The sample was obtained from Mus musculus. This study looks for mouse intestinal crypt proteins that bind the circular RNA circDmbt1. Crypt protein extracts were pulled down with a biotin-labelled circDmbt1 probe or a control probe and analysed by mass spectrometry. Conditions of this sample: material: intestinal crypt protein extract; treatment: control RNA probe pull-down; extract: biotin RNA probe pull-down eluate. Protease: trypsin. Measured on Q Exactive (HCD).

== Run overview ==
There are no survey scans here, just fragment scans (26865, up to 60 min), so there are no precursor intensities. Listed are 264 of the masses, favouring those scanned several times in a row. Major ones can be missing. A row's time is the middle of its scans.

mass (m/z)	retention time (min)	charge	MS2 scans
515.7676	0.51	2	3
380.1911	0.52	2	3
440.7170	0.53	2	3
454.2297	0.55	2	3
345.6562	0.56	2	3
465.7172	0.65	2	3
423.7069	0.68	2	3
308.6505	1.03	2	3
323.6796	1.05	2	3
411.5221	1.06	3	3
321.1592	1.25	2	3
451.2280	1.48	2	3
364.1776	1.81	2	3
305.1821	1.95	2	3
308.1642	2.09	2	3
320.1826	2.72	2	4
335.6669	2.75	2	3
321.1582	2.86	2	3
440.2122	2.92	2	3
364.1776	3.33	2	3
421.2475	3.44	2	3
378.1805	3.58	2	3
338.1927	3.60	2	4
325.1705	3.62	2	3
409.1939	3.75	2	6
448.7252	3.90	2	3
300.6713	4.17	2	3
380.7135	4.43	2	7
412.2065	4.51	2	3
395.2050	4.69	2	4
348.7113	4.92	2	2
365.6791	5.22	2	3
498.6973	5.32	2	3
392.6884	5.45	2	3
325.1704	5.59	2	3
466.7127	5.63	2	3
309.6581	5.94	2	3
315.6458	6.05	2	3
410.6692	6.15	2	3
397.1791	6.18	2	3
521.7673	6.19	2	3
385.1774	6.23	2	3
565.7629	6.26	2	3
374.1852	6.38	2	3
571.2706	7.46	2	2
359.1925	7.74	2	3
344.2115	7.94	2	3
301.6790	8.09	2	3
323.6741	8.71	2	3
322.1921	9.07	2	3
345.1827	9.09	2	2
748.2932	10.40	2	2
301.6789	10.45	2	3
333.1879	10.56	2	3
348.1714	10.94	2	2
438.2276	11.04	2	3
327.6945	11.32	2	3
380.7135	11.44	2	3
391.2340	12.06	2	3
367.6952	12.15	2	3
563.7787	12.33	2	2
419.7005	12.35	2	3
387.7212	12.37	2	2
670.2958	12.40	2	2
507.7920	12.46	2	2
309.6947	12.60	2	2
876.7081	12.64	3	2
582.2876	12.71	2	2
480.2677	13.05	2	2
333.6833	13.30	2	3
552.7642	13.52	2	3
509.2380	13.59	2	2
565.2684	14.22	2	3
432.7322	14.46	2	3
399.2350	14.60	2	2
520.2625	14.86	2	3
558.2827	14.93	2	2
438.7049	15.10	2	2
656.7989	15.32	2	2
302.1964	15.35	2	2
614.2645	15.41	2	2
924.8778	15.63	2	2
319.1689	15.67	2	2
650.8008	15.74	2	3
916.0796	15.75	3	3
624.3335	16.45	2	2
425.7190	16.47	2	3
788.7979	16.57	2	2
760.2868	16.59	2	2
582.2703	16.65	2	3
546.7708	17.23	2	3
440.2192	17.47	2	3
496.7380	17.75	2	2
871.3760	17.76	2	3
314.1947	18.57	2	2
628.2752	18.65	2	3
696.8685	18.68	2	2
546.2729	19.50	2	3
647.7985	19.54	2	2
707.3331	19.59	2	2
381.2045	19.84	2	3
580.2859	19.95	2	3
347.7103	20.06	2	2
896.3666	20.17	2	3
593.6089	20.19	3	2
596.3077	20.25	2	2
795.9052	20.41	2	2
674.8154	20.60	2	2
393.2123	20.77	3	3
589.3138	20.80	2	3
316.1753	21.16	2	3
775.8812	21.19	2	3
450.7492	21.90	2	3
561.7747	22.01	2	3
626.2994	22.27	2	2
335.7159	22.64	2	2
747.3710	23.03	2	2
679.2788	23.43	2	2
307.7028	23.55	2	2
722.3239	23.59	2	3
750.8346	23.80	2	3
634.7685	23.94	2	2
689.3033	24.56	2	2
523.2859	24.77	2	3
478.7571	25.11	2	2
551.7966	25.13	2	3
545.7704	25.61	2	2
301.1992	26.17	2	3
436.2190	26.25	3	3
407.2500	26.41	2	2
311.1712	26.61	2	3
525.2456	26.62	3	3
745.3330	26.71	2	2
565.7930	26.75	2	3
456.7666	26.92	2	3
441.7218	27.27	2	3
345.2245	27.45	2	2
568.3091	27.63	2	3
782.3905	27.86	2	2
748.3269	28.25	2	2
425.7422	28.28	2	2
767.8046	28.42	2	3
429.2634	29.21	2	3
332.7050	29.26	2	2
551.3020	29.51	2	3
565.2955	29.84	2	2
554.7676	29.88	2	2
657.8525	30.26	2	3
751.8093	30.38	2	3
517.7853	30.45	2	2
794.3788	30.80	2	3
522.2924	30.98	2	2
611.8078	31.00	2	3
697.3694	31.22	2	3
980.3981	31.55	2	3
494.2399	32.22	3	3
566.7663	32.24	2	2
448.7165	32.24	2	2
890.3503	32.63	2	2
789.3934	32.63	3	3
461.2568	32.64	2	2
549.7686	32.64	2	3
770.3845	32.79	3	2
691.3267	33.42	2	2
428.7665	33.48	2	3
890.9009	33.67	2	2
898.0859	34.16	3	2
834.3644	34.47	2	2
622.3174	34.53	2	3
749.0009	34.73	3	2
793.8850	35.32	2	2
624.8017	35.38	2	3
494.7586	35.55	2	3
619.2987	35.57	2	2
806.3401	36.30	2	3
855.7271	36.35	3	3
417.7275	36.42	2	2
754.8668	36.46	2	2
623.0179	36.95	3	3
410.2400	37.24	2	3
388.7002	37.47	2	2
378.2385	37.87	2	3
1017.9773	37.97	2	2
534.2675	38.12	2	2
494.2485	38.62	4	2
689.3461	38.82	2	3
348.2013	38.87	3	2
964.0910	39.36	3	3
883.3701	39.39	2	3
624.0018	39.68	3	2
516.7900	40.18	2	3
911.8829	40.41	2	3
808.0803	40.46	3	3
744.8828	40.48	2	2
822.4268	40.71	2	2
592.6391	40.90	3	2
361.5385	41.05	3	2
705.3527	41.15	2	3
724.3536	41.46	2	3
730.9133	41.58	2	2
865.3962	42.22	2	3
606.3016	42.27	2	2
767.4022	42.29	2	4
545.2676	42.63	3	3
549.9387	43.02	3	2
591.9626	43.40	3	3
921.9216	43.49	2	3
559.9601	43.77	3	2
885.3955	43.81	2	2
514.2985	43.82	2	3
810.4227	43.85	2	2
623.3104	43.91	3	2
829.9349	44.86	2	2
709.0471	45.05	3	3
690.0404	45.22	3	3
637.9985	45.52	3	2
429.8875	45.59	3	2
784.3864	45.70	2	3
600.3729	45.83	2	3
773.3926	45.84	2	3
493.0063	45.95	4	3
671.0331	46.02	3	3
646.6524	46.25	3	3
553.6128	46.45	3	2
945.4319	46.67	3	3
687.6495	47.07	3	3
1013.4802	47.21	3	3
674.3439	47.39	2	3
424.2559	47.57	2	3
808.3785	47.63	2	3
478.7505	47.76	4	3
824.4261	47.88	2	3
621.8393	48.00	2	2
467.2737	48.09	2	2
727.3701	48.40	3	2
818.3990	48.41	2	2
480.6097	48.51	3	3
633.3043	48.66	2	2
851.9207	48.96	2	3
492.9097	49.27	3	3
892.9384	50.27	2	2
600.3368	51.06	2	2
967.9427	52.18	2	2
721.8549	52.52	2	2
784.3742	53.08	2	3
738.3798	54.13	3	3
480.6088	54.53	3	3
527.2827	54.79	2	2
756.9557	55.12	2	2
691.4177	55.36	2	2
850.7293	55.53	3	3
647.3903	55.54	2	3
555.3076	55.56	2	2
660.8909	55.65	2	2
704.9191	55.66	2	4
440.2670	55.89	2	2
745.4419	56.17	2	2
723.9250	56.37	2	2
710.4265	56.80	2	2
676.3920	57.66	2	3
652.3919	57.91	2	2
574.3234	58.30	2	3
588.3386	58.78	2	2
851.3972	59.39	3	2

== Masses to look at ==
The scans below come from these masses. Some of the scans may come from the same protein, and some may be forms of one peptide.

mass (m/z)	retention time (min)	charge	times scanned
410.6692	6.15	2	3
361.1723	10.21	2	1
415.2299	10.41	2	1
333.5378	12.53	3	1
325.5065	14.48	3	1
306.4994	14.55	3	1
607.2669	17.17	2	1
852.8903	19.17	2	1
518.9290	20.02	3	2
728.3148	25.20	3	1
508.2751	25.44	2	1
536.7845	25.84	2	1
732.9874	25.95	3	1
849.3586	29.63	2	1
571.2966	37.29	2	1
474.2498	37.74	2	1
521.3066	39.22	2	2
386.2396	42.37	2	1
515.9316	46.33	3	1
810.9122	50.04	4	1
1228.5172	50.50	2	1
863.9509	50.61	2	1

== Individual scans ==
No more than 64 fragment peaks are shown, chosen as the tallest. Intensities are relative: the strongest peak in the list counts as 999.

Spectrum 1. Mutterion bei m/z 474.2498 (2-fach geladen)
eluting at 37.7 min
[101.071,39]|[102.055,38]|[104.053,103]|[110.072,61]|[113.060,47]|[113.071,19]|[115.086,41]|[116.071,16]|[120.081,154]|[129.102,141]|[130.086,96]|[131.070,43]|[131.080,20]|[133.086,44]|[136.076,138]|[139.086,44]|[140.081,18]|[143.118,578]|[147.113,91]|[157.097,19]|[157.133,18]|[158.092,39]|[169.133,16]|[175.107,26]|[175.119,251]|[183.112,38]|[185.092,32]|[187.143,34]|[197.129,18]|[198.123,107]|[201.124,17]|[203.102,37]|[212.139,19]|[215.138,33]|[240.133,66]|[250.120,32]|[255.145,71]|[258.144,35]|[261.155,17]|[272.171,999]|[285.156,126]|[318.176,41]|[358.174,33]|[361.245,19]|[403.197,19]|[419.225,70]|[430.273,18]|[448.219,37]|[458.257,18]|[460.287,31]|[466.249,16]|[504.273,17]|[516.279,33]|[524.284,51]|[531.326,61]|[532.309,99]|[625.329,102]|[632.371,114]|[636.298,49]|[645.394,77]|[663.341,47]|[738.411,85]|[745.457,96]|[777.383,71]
Peak assignments: 175.12 (y1), 272.17 (y2), 663.34 (y5), 777.38 (y6), 285.16 (b2), 448.22 (b3), 158.09 (y1-17), 255.15 (y2-17), 143.12 (a1), 136.08 (Imm-Y)
Best hit: [Carbamidomethyl]-LNYLDPR (prob. 0.90)
Source protein: DNA topoisomerase 1 (Top1, Q04750) (or a close relative)

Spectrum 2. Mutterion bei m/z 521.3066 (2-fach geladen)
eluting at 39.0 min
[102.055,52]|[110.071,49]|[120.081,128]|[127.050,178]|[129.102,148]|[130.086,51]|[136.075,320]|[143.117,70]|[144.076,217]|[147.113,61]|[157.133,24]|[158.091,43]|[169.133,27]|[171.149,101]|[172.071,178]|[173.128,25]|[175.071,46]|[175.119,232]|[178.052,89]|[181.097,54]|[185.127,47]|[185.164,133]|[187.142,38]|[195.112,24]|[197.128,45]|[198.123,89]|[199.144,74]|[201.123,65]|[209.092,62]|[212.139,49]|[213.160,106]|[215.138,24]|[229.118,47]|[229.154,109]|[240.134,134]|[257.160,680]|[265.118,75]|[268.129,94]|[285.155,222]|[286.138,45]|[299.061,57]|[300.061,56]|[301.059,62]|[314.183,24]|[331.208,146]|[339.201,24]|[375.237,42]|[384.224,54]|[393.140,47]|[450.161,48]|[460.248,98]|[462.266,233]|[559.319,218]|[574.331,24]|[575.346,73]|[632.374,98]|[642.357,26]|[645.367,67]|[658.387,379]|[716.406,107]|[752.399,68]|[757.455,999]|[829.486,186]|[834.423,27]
Peak assignments: 175.12 (y1), 331.21 (y3), 460.25 (y4), 559.32 (y5), 658.39 (y6), 757.46 (y7), 172.07 (b1), 285.16 (b2), 384.22 (b3), 158.09 (y1-17), 314.18 (y3-17), 268.13 (b2-17), 144.08 (a1), 257.16 (a2), 171.15 (int. VV-28), 185.16 (int. IV-28), 199.14 (int. VV), 201.12 (int. VE-28), 213.16 (int. IV), 229.12 (int. VE), 286.14 (int. VEG), 102.06 (Imm-E)
Best hit: [Carbamidomethyl]-NIVVVEGVR (prob. 0.85)
Source protein: Trifunctional enzyme subunit beta, mitochondrial (Hadhb, Q99JY0)

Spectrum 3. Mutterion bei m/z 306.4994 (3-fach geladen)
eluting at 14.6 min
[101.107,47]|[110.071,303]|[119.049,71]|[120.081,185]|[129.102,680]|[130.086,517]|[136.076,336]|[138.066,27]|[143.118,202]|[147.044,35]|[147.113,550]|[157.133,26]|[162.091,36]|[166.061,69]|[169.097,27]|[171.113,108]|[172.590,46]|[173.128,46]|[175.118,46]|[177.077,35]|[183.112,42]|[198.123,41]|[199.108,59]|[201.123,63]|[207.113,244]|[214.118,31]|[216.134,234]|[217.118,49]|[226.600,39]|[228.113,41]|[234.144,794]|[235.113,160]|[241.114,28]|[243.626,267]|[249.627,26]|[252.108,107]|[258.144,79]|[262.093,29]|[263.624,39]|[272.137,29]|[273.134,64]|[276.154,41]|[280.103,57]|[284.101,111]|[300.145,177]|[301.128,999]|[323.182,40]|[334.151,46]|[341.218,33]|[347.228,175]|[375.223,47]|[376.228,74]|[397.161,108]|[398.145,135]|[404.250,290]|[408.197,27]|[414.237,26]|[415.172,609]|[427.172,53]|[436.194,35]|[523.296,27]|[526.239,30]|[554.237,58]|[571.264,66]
Peak assignments: 147.11 (y1), 234.14 (y2), 347.23 (y3), 404.25 (y4), 301.13 (b2), 415.17 (b3), 571.26 (b5), 129.10 (y1-18), 130.09 (y1-17), 216.13 (y2-18), 217.12 (y2-17), 397.16 (b3-18), 398.15 (b3-17), 554.24 (b5-17), 273.13 (a2), 143.12 (int. GL-28), 171.11 (int. GL), 173.13 (int. LS-28), 183.11 (int. LS-18), 201.12 (int. LS), 214.12 (int. NV), 252.11 (int. HN), 258.14 (int. GLS), 408.20 (int. HNVG), 101.11 (Imm-K), 110.07 (Imm-H), 136.08 (Imm-Y)
Best hit: YHNVGLSK (prob. 0.99)
Source protein: Heterogeneous nuclear ribonucleoprotein D0 (Hnrnpd, Q60668)

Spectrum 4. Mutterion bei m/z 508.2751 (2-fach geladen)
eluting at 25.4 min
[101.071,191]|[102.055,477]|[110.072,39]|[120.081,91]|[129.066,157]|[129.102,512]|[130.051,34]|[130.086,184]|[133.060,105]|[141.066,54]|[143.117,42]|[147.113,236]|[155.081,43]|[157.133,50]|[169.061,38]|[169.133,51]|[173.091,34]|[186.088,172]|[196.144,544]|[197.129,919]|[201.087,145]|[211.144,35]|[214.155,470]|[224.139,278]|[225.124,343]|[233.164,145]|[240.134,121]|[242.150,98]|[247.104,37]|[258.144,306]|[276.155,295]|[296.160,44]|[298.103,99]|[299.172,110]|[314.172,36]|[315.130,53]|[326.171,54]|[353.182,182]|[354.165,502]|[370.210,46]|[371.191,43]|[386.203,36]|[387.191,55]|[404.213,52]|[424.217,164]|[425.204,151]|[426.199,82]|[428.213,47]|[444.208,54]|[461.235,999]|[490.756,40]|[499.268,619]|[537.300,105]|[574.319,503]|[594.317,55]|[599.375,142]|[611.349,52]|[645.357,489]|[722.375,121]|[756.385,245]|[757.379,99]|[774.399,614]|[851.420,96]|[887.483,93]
Peak assignments: 147.11 (y1), 276.16 (y2), 404.21 (y3), 461.24 (y4), 574.32 (y5), 645.36 (y6), 774.40 (y7), 887.48 (y8), 242.15 (b2), 371.19 (b3), 129.10 (y1-18), 130.09 (y1-17), 258.14 (y2-18), 386.20 (y3-18), 387.19 (y3-17), 444.21 (y4-17), 756.39 (y7-18), 757.38 (y7-17), 224.14 (b2-18), 225.12 (b2-17), 353.18 (b3-18), 354.17 (b3-17), 424.22 (b4-18), 425.20 (b4-17), 537.30 (b5-18), 722.38 (b7-18), 851.42 (b8-18), 101.07 (a1), 214.16 (a2), 499.27 (p-18^2), 173.09 (int. EA-28), 186.09 (int. GQ), 201.09 (int. EA), 296.16 (int. LEA-18), 299.17 (int. LGQ), 314.17 (int. LEA), 315.13 (int. GQE), 370.21 (int. ALGQ), 428.21 (int. LGQE), 102.06 (Imm-E)
Best hit: QLEALGQEK (prob. 0.99)
Source protein: Keratin, type II cytoskeletal 8 (Krt8, P11679) (or a close relative)

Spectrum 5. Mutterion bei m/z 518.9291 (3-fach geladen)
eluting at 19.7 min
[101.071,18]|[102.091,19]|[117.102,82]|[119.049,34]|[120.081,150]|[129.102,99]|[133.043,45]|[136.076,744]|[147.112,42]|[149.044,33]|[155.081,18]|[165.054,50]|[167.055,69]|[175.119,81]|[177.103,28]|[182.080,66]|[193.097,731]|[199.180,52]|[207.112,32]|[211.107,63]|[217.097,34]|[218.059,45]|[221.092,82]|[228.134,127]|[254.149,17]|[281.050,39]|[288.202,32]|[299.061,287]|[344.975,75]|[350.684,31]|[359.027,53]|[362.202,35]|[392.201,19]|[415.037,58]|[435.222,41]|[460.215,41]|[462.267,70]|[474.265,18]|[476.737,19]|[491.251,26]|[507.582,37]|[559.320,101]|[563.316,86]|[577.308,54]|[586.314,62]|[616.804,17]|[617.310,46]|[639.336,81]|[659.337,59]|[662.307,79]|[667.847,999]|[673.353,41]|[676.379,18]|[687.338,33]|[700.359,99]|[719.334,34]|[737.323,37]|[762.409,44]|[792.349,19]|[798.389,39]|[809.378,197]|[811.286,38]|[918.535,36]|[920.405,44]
Peak assignments: 175.12 (y1), 700.36 (y6), 350.68 (y6^2), 639.34 (y11^2), 392.20 (y7-18^2), 136.08 (Imm-Y)
Best hit: NYYTIVTEAPLDR (prob. 0.65)
Source protein: MKIAA1400 protein (Pcdh10, Q80TE2), if the peptide is right

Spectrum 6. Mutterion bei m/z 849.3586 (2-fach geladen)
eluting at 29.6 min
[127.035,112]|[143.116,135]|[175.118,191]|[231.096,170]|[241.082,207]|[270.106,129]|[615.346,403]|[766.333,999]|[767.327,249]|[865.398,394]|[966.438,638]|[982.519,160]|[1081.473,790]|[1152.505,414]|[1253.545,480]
Peak assignments: 175.12 (y1), 766.33 (y6), 865.40 (y7), 966.44 (y8), 1081.47 (y9), 1152.51 (y10), 1253.55 (y11), 241.08 (b2-18), 231.10 (a2)
Best hit: EEGETADTVGC[Propionamide]C[Carbamidomethyl]SLR (prob. 0.70)
Source protein: DNA topoisomerase 1 (Top1, Q04750) (or a close relative), if the peptide is right

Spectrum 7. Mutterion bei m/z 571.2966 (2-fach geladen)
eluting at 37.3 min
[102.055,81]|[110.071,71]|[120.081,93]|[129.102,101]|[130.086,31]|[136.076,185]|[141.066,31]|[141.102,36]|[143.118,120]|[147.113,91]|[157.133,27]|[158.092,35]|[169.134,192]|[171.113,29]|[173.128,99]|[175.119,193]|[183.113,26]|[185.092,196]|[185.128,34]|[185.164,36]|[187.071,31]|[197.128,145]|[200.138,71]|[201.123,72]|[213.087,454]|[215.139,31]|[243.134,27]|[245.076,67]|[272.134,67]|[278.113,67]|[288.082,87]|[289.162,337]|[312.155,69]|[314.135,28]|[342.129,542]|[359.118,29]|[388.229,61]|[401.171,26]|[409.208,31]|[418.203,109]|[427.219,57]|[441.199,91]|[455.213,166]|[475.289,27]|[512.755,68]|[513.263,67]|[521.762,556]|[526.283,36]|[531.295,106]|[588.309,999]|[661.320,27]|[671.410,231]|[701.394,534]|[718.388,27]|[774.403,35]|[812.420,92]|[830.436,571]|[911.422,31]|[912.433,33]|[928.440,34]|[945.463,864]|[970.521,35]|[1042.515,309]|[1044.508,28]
Peak assignments: 175.12 (y1), 289.16 (y2), 418.20 (y3), 588.31 (y5), 701.39 (y6), 830.44 (y7), 945.46 (y8), 1042.52 (y9), 521.76 (y9^2), 197.13 (b2), 312.16 (b3), 441.20 (b4), 158.09 (y1-17), 272.13 (y2-17), 812.42 (y7-18), 928.44 (y8-17), 512.76 (y9-18^2), 169.13 (a2), 143.12 (int. LG-28), 171.11 (int. LG), 185.09 (int. PD-28), 213.09 (int. PD), 215.14 (int. EL-28), 243.13 (int. EL), 245.08 (int. DE), 342.13 (int. PDE), 455.21 (int. PDEL), 102.06 (Imm-E)
Best hit: VPDELGLENR (prob. 0.99)
Source protein: La-related protein 4 (Larp4, Q8BWW4)

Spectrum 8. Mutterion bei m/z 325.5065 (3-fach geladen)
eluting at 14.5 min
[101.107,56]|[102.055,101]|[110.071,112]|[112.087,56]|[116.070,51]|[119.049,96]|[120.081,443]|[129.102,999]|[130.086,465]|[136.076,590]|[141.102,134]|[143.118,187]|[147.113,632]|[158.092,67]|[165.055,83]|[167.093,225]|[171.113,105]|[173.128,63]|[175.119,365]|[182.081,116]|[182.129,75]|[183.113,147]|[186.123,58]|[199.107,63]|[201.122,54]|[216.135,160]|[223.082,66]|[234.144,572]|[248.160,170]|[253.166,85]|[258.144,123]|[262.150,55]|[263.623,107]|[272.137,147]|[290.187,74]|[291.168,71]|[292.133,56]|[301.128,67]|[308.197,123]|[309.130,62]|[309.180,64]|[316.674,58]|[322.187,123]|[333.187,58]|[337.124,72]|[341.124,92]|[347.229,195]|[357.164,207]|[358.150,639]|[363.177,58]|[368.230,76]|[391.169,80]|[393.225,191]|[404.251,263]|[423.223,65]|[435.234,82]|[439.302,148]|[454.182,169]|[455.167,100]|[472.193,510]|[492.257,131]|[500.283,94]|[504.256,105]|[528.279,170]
Against scan 3, this peptide measures about 57.02 Da heavier. The peaks in common include scan 3's y1, y2, y3 and y4. Shifted by that mass: scan 3's b2 to 358.15, b3 to 472.19.
Peak assignments: 147.11 (y1), 234.14 (y2), 347.23 (y3), 404.25 (y4), 358.15 (b2), 472.19 (b3), 129.10 (y1-18), 130.09 (y1-17), 216.14 (y2-18), 454.18 (b3-18), 455.17 (b3-17), 143.12 (int. GL-28), 171.11 (int. GL), 173.13 (int. LS-28), 183.11 (int. LS-18), 201.12 (int. LS), 258.14 (int. GLS), 101.11 (Imm-K), 110.07 (Imm-H), 136.08 (Imm-Y)
Best hit: [Carbamidomethyl]-YHNVGLSK (prob. 0.50); or YH[Carbamidomethyl]NVGLSK (prob. 0.25)
Localization is not certain.
Source protein: Heterogeneous nuclear ribonucleoprotein D0 (Hnrnpd, Q60668), if the peptide is right

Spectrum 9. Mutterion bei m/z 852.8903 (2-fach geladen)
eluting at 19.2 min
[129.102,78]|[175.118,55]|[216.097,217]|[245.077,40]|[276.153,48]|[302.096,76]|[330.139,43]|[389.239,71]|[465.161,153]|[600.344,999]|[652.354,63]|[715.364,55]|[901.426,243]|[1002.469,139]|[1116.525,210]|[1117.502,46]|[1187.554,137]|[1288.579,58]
Peak assignments: 175.12 (y1), 600.34 (y5), 715.36 (y6), 901.43 (y8), 1002.47 (y9), 1116.53 (y10), 1187.55 (y11), 1288.58 (y12), 216.10 (b2), 330.14 (b3), 245.08 (int. ED), 302.10 (int. GED)
Best hit: TNNSTANTGEDPSLQR (prob. 0.99)
Source protein: BAR/IMD domain-containing adapter protein 2-like 1 (Baiap2l1, Q9DBJ3)

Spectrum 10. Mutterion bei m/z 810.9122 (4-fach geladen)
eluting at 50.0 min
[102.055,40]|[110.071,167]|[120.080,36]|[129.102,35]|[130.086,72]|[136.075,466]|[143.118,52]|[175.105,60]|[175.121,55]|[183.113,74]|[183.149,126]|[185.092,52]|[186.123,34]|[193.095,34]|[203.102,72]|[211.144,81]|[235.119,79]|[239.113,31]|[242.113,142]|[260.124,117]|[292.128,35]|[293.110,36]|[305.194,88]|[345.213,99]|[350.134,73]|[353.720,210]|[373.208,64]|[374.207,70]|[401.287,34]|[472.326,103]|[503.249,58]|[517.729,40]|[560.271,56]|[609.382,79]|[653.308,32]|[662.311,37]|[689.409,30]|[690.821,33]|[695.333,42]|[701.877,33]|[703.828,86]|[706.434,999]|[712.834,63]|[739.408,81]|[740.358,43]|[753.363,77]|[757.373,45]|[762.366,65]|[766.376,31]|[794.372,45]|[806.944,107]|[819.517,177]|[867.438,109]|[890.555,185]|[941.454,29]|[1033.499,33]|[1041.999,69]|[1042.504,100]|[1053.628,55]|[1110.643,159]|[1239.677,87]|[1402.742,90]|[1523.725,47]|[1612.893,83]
Peak assignments: -
Best hit: unidentified

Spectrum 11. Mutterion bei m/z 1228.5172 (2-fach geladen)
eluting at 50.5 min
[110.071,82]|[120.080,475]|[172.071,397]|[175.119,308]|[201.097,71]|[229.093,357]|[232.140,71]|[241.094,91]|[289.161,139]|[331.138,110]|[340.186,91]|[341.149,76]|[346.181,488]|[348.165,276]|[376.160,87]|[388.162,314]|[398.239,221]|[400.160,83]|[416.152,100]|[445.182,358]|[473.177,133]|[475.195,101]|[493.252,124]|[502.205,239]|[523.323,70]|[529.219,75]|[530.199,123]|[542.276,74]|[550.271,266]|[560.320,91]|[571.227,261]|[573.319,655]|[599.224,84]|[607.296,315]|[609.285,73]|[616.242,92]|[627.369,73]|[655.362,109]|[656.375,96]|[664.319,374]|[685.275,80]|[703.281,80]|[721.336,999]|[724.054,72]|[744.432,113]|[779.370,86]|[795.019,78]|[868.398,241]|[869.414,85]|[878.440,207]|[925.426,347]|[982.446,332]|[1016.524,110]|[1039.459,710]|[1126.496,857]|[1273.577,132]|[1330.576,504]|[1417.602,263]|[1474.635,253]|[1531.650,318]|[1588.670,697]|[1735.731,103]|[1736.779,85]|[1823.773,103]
Peak assignments: -
Best hit: no reliable match

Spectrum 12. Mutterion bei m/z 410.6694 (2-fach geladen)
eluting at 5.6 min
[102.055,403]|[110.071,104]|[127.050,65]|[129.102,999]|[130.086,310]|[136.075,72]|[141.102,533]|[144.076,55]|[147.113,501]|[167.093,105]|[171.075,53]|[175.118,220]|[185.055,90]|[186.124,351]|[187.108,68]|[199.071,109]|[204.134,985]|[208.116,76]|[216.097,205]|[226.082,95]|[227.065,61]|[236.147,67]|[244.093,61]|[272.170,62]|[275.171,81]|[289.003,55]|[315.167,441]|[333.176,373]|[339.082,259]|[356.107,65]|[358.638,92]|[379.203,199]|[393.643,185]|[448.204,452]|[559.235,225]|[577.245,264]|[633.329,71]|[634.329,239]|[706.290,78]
Peak assignments: 147.11 (y1), 204.13 (y2), 333.18 (y3), 448.20 (y4), 577.25 (y5), 706.29 (y6), 244.09 (b2), 129.10 (y1-18), 130.09 (y1-17), 186.12 (y2-18), 187.11 (y2-17), 315.17 (y3-18), 559.24 (y5-18), 226.08 (b2-18), 227.07 (b2-17), 356.11 (b3-17), 216.10 (a2), 102.06 (Imm-E)
Best hit: NEEDEGK (prob. 0.99)
Source protein: a variant or close relative of Heterogeneous nuclear ribonucleoprotein D0 (Hnrnpd, Q60668)

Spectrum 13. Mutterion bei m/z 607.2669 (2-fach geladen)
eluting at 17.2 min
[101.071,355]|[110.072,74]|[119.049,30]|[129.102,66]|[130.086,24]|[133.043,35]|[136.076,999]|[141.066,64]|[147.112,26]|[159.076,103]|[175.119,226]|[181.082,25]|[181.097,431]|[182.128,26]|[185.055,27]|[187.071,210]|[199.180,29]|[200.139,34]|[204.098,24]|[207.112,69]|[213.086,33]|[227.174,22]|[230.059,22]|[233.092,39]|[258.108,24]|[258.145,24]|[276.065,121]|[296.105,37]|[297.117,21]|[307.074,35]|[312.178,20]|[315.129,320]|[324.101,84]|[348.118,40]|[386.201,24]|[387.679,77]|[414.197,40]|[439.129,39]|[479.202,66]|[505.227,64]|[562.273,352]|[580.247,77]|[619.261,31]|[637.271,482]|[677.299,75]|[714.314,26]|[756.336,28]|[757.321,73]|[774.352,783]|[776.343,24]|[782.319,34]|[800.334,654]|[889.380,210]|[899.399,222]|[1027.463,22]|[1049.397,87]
Peak assignments: 175.12 (y1), 479.20 (y4), 580.25 (y5), 637.27 (y6), 800.33 (y7), 899.40 (y8), 1027.46 (y9), 187.07 (b2), 315.13 (b3), 414.20 (b4), 619.26 (y6-18), 782.32 (y7-18), 505.23 (y9-18^2), 297.12 (b3-18), 159.08 (a2), 386.20 (a4), 258.11 (int. EQ), 101.07 (Imm-Q), 133.04 (Imm-C(cam)), 136.08 (Imm-Y)
Best hit: GEQVYGTC[Carbamidomethyl]SGR (prob. 0.99)
Source protein: Alpha-defensin 20 (Defa20, Q45VN2)

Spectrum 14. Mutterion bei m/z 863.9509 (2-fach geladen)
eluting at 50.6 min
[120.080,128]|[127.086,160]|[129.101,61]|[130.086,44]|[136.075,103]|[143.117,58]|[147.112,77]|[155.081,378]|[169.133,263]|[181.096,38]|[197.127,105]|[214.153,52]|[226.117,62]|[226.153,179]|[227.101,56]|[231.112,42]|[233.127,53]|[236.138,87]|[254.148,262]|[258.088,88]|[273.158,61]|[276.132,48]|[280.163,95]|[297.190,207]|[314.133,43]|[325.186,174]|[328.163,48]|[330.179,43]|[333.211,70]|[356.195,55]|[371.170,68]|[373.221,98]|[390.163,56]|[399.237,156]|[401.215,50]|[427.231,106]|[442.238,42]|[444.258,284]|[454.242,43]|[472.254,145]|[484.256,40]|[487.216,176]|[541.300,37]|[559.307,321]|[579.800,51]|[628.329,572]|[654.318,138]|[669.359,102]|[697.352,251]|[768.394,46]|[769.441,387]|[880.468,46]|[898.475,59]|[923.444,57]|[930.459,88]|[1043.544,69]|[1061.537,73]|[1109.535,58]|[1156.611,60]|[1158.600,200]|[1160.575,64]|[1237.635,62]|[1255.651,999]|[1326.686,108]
Peak assignments: 147.11 (y1), 333.21 (y3), 559.31 (y5), 769.44 (y7), 898.48 (y8), 1061.54 (y9), 1158.60 (y10), 579.80 (y10^2), 1255.65 (y11), 628.33 (y11^2), 1326.69 (y12), 155.08 (b2), 254.15 (b3), 401.22 (b4), 472.25 (b5), 129.10 (y1-18), 130.09 (y1-17), 541.30 (y5-18), 880.47 (y8-18), 1043.54 (y9-18), 1237.64 (y11-18), 236.14 (b3-18), 454.24 (b5-18), 127.09 (a2), 226.15 (a3), 373.22 (a4), 444.26 (a5), 169.13 (int. PV-28), 197.13 (int. PV), 227.10 (int. EP), 314.13 (int. PES), 390.16 (int. PYE), 487.22 (int. PPYE), 697.35 (int. PPYEPL), 120.08 (Imm-F), 136.08 (Imm-Y)
Best hit: GPVFAPPYEPLPESVK (prob. 0.90)
Source protein: DNA topoisomerase 1 (Top1, Q04750)

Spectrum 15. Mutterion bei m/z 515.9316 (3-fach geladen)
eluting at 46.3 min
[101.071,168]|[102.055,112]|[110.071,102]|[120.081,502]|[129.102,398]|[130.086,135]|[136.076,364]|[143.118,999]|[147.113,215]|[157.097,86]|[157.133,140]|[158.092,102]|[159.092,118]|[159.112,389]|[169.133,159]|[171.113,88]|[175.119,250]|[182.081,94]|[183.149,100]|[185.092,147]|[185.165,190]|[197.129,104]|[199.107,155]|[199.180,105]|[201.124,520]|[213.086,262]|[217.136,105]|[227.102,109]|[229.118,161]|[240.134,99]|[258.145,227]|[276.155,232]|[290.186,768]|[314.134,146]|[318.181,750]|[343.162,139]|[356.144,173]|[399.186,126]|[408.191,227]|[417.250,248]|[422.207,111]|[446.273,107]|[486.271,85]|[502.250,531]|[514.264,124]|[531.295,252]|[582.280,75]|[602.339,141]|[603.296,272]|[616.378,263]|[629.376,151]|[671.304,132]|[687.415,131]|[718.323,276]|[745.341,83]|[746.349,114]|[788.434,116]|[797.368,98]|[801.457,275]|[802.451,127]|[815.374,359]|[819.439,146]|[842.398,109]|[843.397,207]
Peak assignments: 147.11 (y1), 276.16 (y2), 502.25 (y4), 603.30 (y5), 718.32 (y6), 815.37 (y7), 408.19 (y7^2), 171.11 (b1), 318.18 (b2), 417.25 (b3), 531.30 (b5), 129.10 (y1-18), 130.09 (y1-17), 258.15 (y2-18), 797.37 (y7-18), 399.19 (y7-18^2), 143.12 (a1), 290.19 (a2), 157.10 (int. VG), 185.09 (int. SP), 199.11 (int. TP), 201.12 (int. LS), 213.09 (int. PD), 227.10 (int. PE), 314.13 (int. PDT), 356.14 (int. PEE), 102.06 (Imm-E), 120.08 (Imm-F)
Best hit: [Carbamidomethyl]-IFVGGLSPDTPEEK (prob. 0.90)
Source protein: Heterogeneous nuclear ribonucleoprotein D0 (Hnrnpd, Q60668)

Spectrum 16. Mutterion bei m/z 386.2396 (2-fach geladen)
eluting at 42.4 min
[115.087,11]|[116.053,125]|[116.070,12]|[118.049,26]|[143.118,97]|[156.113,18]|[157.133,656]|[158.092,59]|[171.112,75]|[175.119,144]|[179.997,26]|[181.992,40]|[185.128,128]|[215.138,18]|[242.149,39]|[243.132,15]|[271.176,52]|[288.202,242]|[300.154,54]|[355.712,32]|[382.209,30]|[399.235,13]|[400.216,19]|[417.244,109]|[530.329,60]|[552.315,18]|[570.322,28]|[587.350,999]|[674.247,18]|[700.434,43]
Peak assignments: 175.12 (y1), 288.20 (y2), 417.24 (y3), 530.33 (y4), 587.35 (y5), 700.43 (y6), 185.13 (b2), 242.15 (b3), 158.09 (y1-17), 271.18 (y2-17), 399.24 (y3-18), 400.22 (y3-17), 570.32 (y5-17), 157.13 (a2), 143.12 (int. LG-28), 171.11 (int. LG), 215.14 (int. LE-28), 243.13 (int. LE), 300.15 (int. GLE)
Best hit: ALGLELR (prob. 0.99)
Source protein: Protocadherin alpha C2 (Pcdhac2, Q91Y09)

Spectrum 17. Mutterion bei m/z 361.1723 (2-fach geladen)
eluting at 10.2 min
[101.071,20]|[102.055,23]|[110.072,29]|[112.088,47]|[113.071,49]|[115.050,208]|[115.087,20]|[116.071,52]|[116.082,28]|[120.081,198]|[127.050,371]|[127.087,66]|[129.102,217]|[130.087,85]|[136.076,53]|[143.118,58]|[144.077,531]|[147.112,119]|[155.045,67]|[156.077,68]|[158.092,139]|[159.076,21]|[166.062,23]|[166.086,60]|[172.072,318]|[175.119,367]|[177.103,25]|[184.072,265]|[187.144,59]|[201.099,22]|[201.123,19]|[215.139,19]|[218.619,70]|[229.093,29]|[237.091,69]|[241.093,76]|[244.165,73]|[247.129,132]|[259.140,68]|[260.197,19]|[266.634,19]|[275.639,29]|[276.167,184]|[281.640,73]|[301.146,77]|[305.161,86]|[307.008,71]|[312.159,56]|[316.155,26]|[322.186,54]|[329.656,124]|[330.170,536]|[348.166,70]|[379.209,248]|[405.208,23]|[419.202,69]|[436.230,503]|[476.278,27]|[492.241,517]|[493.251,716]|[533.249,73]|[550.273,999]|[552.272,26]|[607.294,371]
Peak assignments: 175.12 (y1), 322.19 (y2), 379.21 (y3), 436.23 (y4), 218.62 (y4^2), 493.25 (y5), 247.13 (y5^2), 550.27 (y6), 275.64 (y6^2), 607.29 (y7), 115.05 (b1), 172.07 (b2), 229.09 (b3), 158.09 (y1-17), 305.16 (y2-17), 419.20 (y4-17), 533.25 (y6-17), 144.08 (a2), 201.10 (a3), 112.09 (Imm-R-17), 120.08 (Imm-F)
Best hit: [Carbamidomethyl]-GGGGGGFR (prob. 0.90)
Source protein: Keratin, type II cytoskeletal 2 epidermal (KRT2, P35908, Homo sapiens) (or a close relative), a common contaminant

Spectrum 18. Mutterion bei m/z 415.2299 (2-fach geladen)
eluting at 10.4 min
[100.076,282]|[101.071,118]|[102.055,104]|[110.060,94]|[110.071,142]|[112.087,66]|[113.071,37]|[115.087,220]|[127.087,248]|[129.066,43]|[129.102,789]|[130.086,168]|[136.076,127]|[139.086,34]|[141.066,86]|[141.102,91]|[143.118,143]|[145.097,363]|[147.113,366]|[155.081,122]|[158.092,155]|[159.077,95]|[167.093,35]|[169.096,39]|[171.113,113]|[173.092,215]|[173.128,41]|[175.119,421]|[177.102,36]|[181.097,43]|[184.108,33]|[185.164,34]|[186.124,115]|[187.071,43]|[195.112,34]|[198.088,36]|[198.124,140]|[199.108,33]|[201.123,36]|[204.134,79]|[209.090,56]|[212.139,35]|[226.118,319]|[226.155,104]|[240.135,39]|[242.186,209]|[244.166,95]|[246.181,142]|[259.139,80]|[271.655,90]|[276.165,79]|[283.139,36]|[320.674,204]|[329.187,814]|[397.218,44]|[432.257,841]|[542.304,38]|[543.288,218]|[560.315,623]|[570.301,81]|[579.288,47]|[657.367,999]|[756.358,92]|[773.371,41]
Peak assignments: 175.12 (y1), 276.17 (y2), 432.26 (y4), 560.32 (y5), 657.37 (y6), 329.19 (y6^2), 173.09 (b2), 158.09 (y1-17), 259.14 (y2-17), 542.30 (y5-18), 543.29 (y5-17), 271.66 (y5-18^2), 320.67 (y6-17^2), 155.08 (b2-18), 145.10 (a2), 171.11 (int. TP-28), 173.13 (int. VT-28), 181.10 (int. TP-18), 198.12 (int. PQ-28), 199.11 (int. TP), 201.12 (int. VT), 226.12 (int. PQ), 283.14 (int. PQG), 101.07 (Imm-Q), 112.09 (Imm-R-17)
Best hit: ATPQGVTR (prob. 0.98)
Source protein: La-related protein 4 (Larp4, Q8BWW4)

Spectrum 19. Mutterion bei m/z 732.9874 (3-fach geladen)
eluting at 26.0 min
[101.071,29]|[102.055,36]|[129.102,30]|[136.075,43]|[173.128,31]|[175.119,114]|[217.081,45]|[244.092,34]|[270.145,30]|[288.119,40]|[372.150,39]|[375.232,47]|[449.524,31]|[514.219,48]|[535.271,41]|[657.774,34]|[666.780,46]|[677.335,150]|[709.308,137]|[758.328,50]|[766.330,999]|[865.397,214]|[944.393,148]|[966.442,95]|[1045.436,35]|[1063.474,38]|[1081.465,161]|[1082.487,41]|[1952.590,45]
Peak assignments: 175.12 (y1), 375.23 (y3), 535.27 (y4), 709.31 (y5), 766.33 (y6), 865.40 (y7), 966.44 (y8), 1081.47 (y9), 372.15 (b4), 758.33 (b7), 944.39 (b9), 1045.44 (b10), 666.78 (b13^2), 514.22 (b10-18^2), 657.77 (b13-18^2), 101.07 (a2), 217.08 (int. DT), 244.09 (int. NE), 288.12 (int. GET), 102.06 (Imm-E)
Best hit: AGNEKEEGETADTVGC[Propionamide]C[Carbamidomethyl]SLR (prob. 0.90)
Source protein: DNA topoisomerase 1 (Top1, Q04750)

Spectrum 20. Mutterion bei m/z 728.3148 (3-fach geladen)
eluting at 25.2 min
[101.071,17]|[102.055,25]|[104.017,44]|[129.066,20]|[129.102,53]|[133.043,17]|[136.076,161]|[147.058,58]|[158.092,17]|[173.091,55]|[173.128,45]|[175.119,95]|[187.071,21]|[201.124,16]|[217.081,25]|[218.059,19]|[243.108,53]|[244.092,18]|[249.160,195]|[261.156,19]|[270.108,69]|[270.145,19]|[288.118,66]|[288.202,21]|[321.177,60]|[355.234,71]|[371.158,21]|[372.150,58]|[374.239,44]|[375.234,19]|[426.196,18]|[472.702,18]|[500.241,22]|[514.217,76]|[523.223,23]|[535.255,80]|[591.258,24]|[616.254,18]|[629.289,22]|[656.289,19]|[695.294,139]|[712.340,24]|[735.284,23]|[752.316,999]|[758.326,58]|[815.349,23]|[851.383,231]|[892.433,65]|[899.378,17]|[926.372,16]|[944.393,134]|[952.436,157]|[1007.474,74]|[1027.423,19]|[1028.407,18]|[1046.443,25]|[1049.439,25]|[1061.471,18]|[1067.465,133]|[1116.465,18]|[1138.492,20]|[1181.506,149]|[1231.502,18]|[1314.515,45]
Relative to scan 19, the neutral mass is about 14.02 Da lighter. Shared peaks include that scan's b4, b7, b9, y1 and y3. Shifted by that mass: scan 19's y5 to 695.29, y6 to 752.32, y7 to 851.38, y8 to 952.44, y9 to 1067.47.
Peak assignments: 175.12 (y1), 288.20 (y2), 375.23 (y3), 695.29 (y5), 752.32 (y6), 851.38 (y7), 426.20 (y7^2), 952.44 (y8), 1067.47 (y9), 1138.49 (y10), 129.07 (b2), 243.11 (b3), 372.15 (b4), 500.24 (b5), 629.29 (b6), 758.33 (b7), 815.35 (b8), 944.39 (b9), 472.70 (b9^2), 523.22 (b10^2), 1116.47 (b11), 1231.50 (b12), 616.25 (b12^2), 158.09 (y1-17), 735.28 (y6-17), 1049.44 (y9-18), 371.16 (b7-17^2), 926.37 (b9-18), 1027.42 (b10-18), 1028.41 (b10-17), 514.22 (b10-18^2), 101.07 (a2), 173.09 (int. TA), 173.13 (int. TV-28), 187.07 (int. EG), 201.12 (int. TV), 217.08 (int. DT), 218.06 (int. GC[Carbamidomethyl]), 244.09 (int. NE), 270.11 (int. GET-18), 288.12 (int. GET), 102.06 (Imm-E), 133.04 (Imm-C(cam))
Best hit: AGNEKEEGETADTVGC[Carbamidomethyl]C[Carbamidomethyl]SLR (prob. 0.99)
Source protein: DNA topoisomerase 1 (Top1, Q04750)

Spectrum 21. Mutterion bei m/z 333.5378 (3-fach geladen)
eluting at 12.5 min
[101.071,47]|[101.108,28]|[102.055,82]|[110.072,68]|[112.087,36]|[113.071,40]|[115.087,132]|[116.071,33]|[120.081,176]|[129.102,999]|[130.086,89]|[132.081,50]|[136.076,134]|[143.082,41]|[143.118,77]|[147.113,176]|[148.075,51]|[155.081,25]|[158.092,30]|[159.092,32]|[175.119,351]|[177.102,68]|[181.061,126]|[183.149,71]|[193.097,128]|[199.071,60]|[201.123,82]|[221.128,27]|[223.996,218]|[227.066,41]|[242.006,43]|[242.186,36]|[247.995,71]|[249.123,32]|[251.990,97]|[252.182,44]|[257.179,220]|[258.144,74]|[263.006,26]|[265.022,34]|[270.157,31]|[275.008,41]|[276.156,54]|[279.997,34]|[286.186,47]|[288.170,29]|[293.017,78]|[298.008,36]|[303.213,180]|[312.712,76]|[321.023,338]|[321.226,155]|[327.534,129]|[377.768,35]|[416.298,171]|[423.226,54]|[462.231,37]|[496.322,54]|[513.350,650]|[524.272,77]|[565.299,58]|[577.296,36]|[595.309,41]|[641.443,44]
Peak assignments: 175.12 (y1), 303.21 (y2), 416.30 (y3), 513.35 (y4), 257.18 (y4^2), 641.44 (y5), 321.23 (y5^2), 377.77 (y6^2), 252.18 (y6^3), 158.09 (y1-17), 286.19 (y2-17), 496.32 (y4-17), 312.71 (y5-17^2), 227.07 (b2-18), 565.30 (b5-18), 102.06 (a1), 327.53 (p-18^3), 101.11 (Imm-K), 112.09 (Imm-R-17)
Best hit: EDIKPLKR (prob. 0.99)
Source protein: DNA topoisomerase 1 (Top1, Q04750)

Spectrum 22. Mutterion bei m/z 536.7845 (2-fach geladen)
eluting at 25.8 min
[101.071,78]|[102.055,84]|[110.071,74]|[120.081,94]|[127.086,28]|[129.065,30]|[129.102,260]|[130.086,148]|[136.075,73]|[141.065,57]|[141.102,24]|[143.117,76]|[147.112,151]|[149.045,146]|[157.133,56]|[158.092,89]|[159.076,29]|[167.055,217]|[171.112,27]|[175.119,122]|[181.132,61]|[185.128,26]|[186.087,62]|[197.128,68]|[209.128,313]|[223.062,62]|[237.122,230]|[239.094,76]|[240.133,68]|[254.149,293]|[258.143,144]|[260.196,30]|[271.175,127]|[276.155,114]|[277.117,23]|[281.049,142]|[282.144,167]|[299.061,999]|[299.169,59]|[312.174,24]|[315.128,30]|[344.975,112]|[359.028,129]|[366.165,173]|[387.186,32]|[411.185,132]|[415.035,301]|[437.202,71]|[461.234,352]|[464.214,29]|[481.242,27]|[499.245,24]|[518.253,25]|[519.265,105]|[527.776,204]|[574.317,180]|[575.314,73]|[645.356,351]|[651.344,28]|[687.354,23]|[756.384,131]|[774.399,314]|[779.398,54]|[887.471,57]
Compared with scan 4, the neutral mass is about 57.02 Da heavier. Shared peaks include scan 4's y1, y2, y4, y5, y6, y7 and y8. Shifted by that mass: scan 4's b2 to 299.17.
Peak assignments: 147.11 (y1), 276.16 (y2), 461.23 (y4), 574.32 (y5), 645.36 (y6), 774.40 (y7), 887.47 (y8), 186.09 (b1), 299.17 (b2), 499.25 (b4), 129.10 (y1-18), 130.09 (y1-17), 258.14 (y2-18), 387.19 (y3-17), 756.38 (y7-18), 282.14 (b2-17), 411.19 (b3-17), 481.24 (b4-18), 651.34 (b6-18), 779.40 (b7-18), 158.09 (a1), 271.18 (a2), 527.78 (p-18^2), 315.13 (int. GQE), 101.07 (Imm-Q), 102.06 (Imm-E)
Best hit: [Carbamidomethyl]-QLEALGQEK (prob. 0.85)
Source protein: Keratin, type II cytoskeletal 8 (Krt8, P11679) (or a close relative)

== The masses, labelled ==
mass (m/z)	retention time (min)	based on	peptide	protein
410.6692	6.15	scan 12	NEEDEGK	a variant or close relative of Hnrnpd
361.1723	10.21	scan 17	[Carbamidomethyl]-GGGGGGFR	KRT2 of Homo sapiens (or a close relative), a contaminant
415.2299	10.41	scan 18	ATPQGVTR	Larp4
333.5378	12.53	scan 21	EDIKPLKR	Top1
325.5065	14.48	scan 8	[Carbamidomethyl]-YHNVGLSK (uncertain)	Hnrnpd, if the peptide is right
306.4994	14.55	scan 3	YHNVGLSK	Hnrnpd
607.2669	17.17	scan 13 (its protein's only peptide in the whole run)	GEQVYGTC[Carbamidomethyl]SGR	Defa20 (rests on one peptide)
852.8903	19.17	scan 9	TNNSTANTGEDPSLQR	Baiap2l1
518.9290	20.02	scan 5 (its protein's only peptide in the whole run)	NYYTIVTEAPLDR (uncertain)	Pcdh10, if the peptide is right (rests on one peptide)
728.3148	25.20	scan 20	AGNEKEEGETADTVGC[Carbamidomethyl]C[Carbamidomethyl]SLR	Top1
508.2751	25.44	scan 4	QLEALGQEK	Krt8 (or a close relative)
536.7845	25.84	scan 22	[Carbamidomethyl]-QLEALGQEK	Krt8 (or a close relative)
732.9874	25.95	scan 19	AGNEKEEGETADTVGC[Propionamide]C[Carbamidomethyl]SLR	Top1
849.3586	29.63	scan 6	EEGETADTVGC[Propionamide]C[Carbamidomethyl]SLR (uncertain)	Top1 (or a close relative), if the peptide is right
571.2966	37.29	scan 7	VPDELGLENR	Larp4
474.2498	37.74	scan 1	[Carbamidomethyl]-LNYLDPR	Top1 (or a close relative)
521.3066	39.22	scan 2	[Carbamidomethyl]-NIVVVEGVR	Hadhb
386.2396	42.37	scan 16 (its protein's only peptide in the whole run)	ALGLELR	Pcdhac2 (rests on one peptide)
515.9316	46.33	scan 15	[Carbamidomethyl]-IFVGGLSPDTPEEK	Hnrnpd
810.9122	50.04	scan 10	unknown	-
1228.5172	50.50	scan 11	unknown	-
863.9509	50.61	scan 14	GPVFAPPYEPLPESVK	Top1

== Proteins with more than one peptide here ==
- Scans 1, 14, 19, 20 and 21: 4 peptides of DNA topoisomerase 1 (Top1, Q04750). These scans cover residues 133-140, 226-241, 491-510 and 723-729 of its 767 residues. 1 of the peptides could also come from a close relative. Scan 6 may belong here too.
- Scans 3, 12 and 15: 3 peptides of Heterogeneous nuclear ribonucleoprotein D0 (Hnrnpd, Q60668) or of its close relatives. Scan 8 may belong here too.
- Scans 7 and 18: 2 peptides of La-related protein 4 (Larp4, Q8BWW4). These scans cover residues 489-498 and 698-705 of its 719 residues.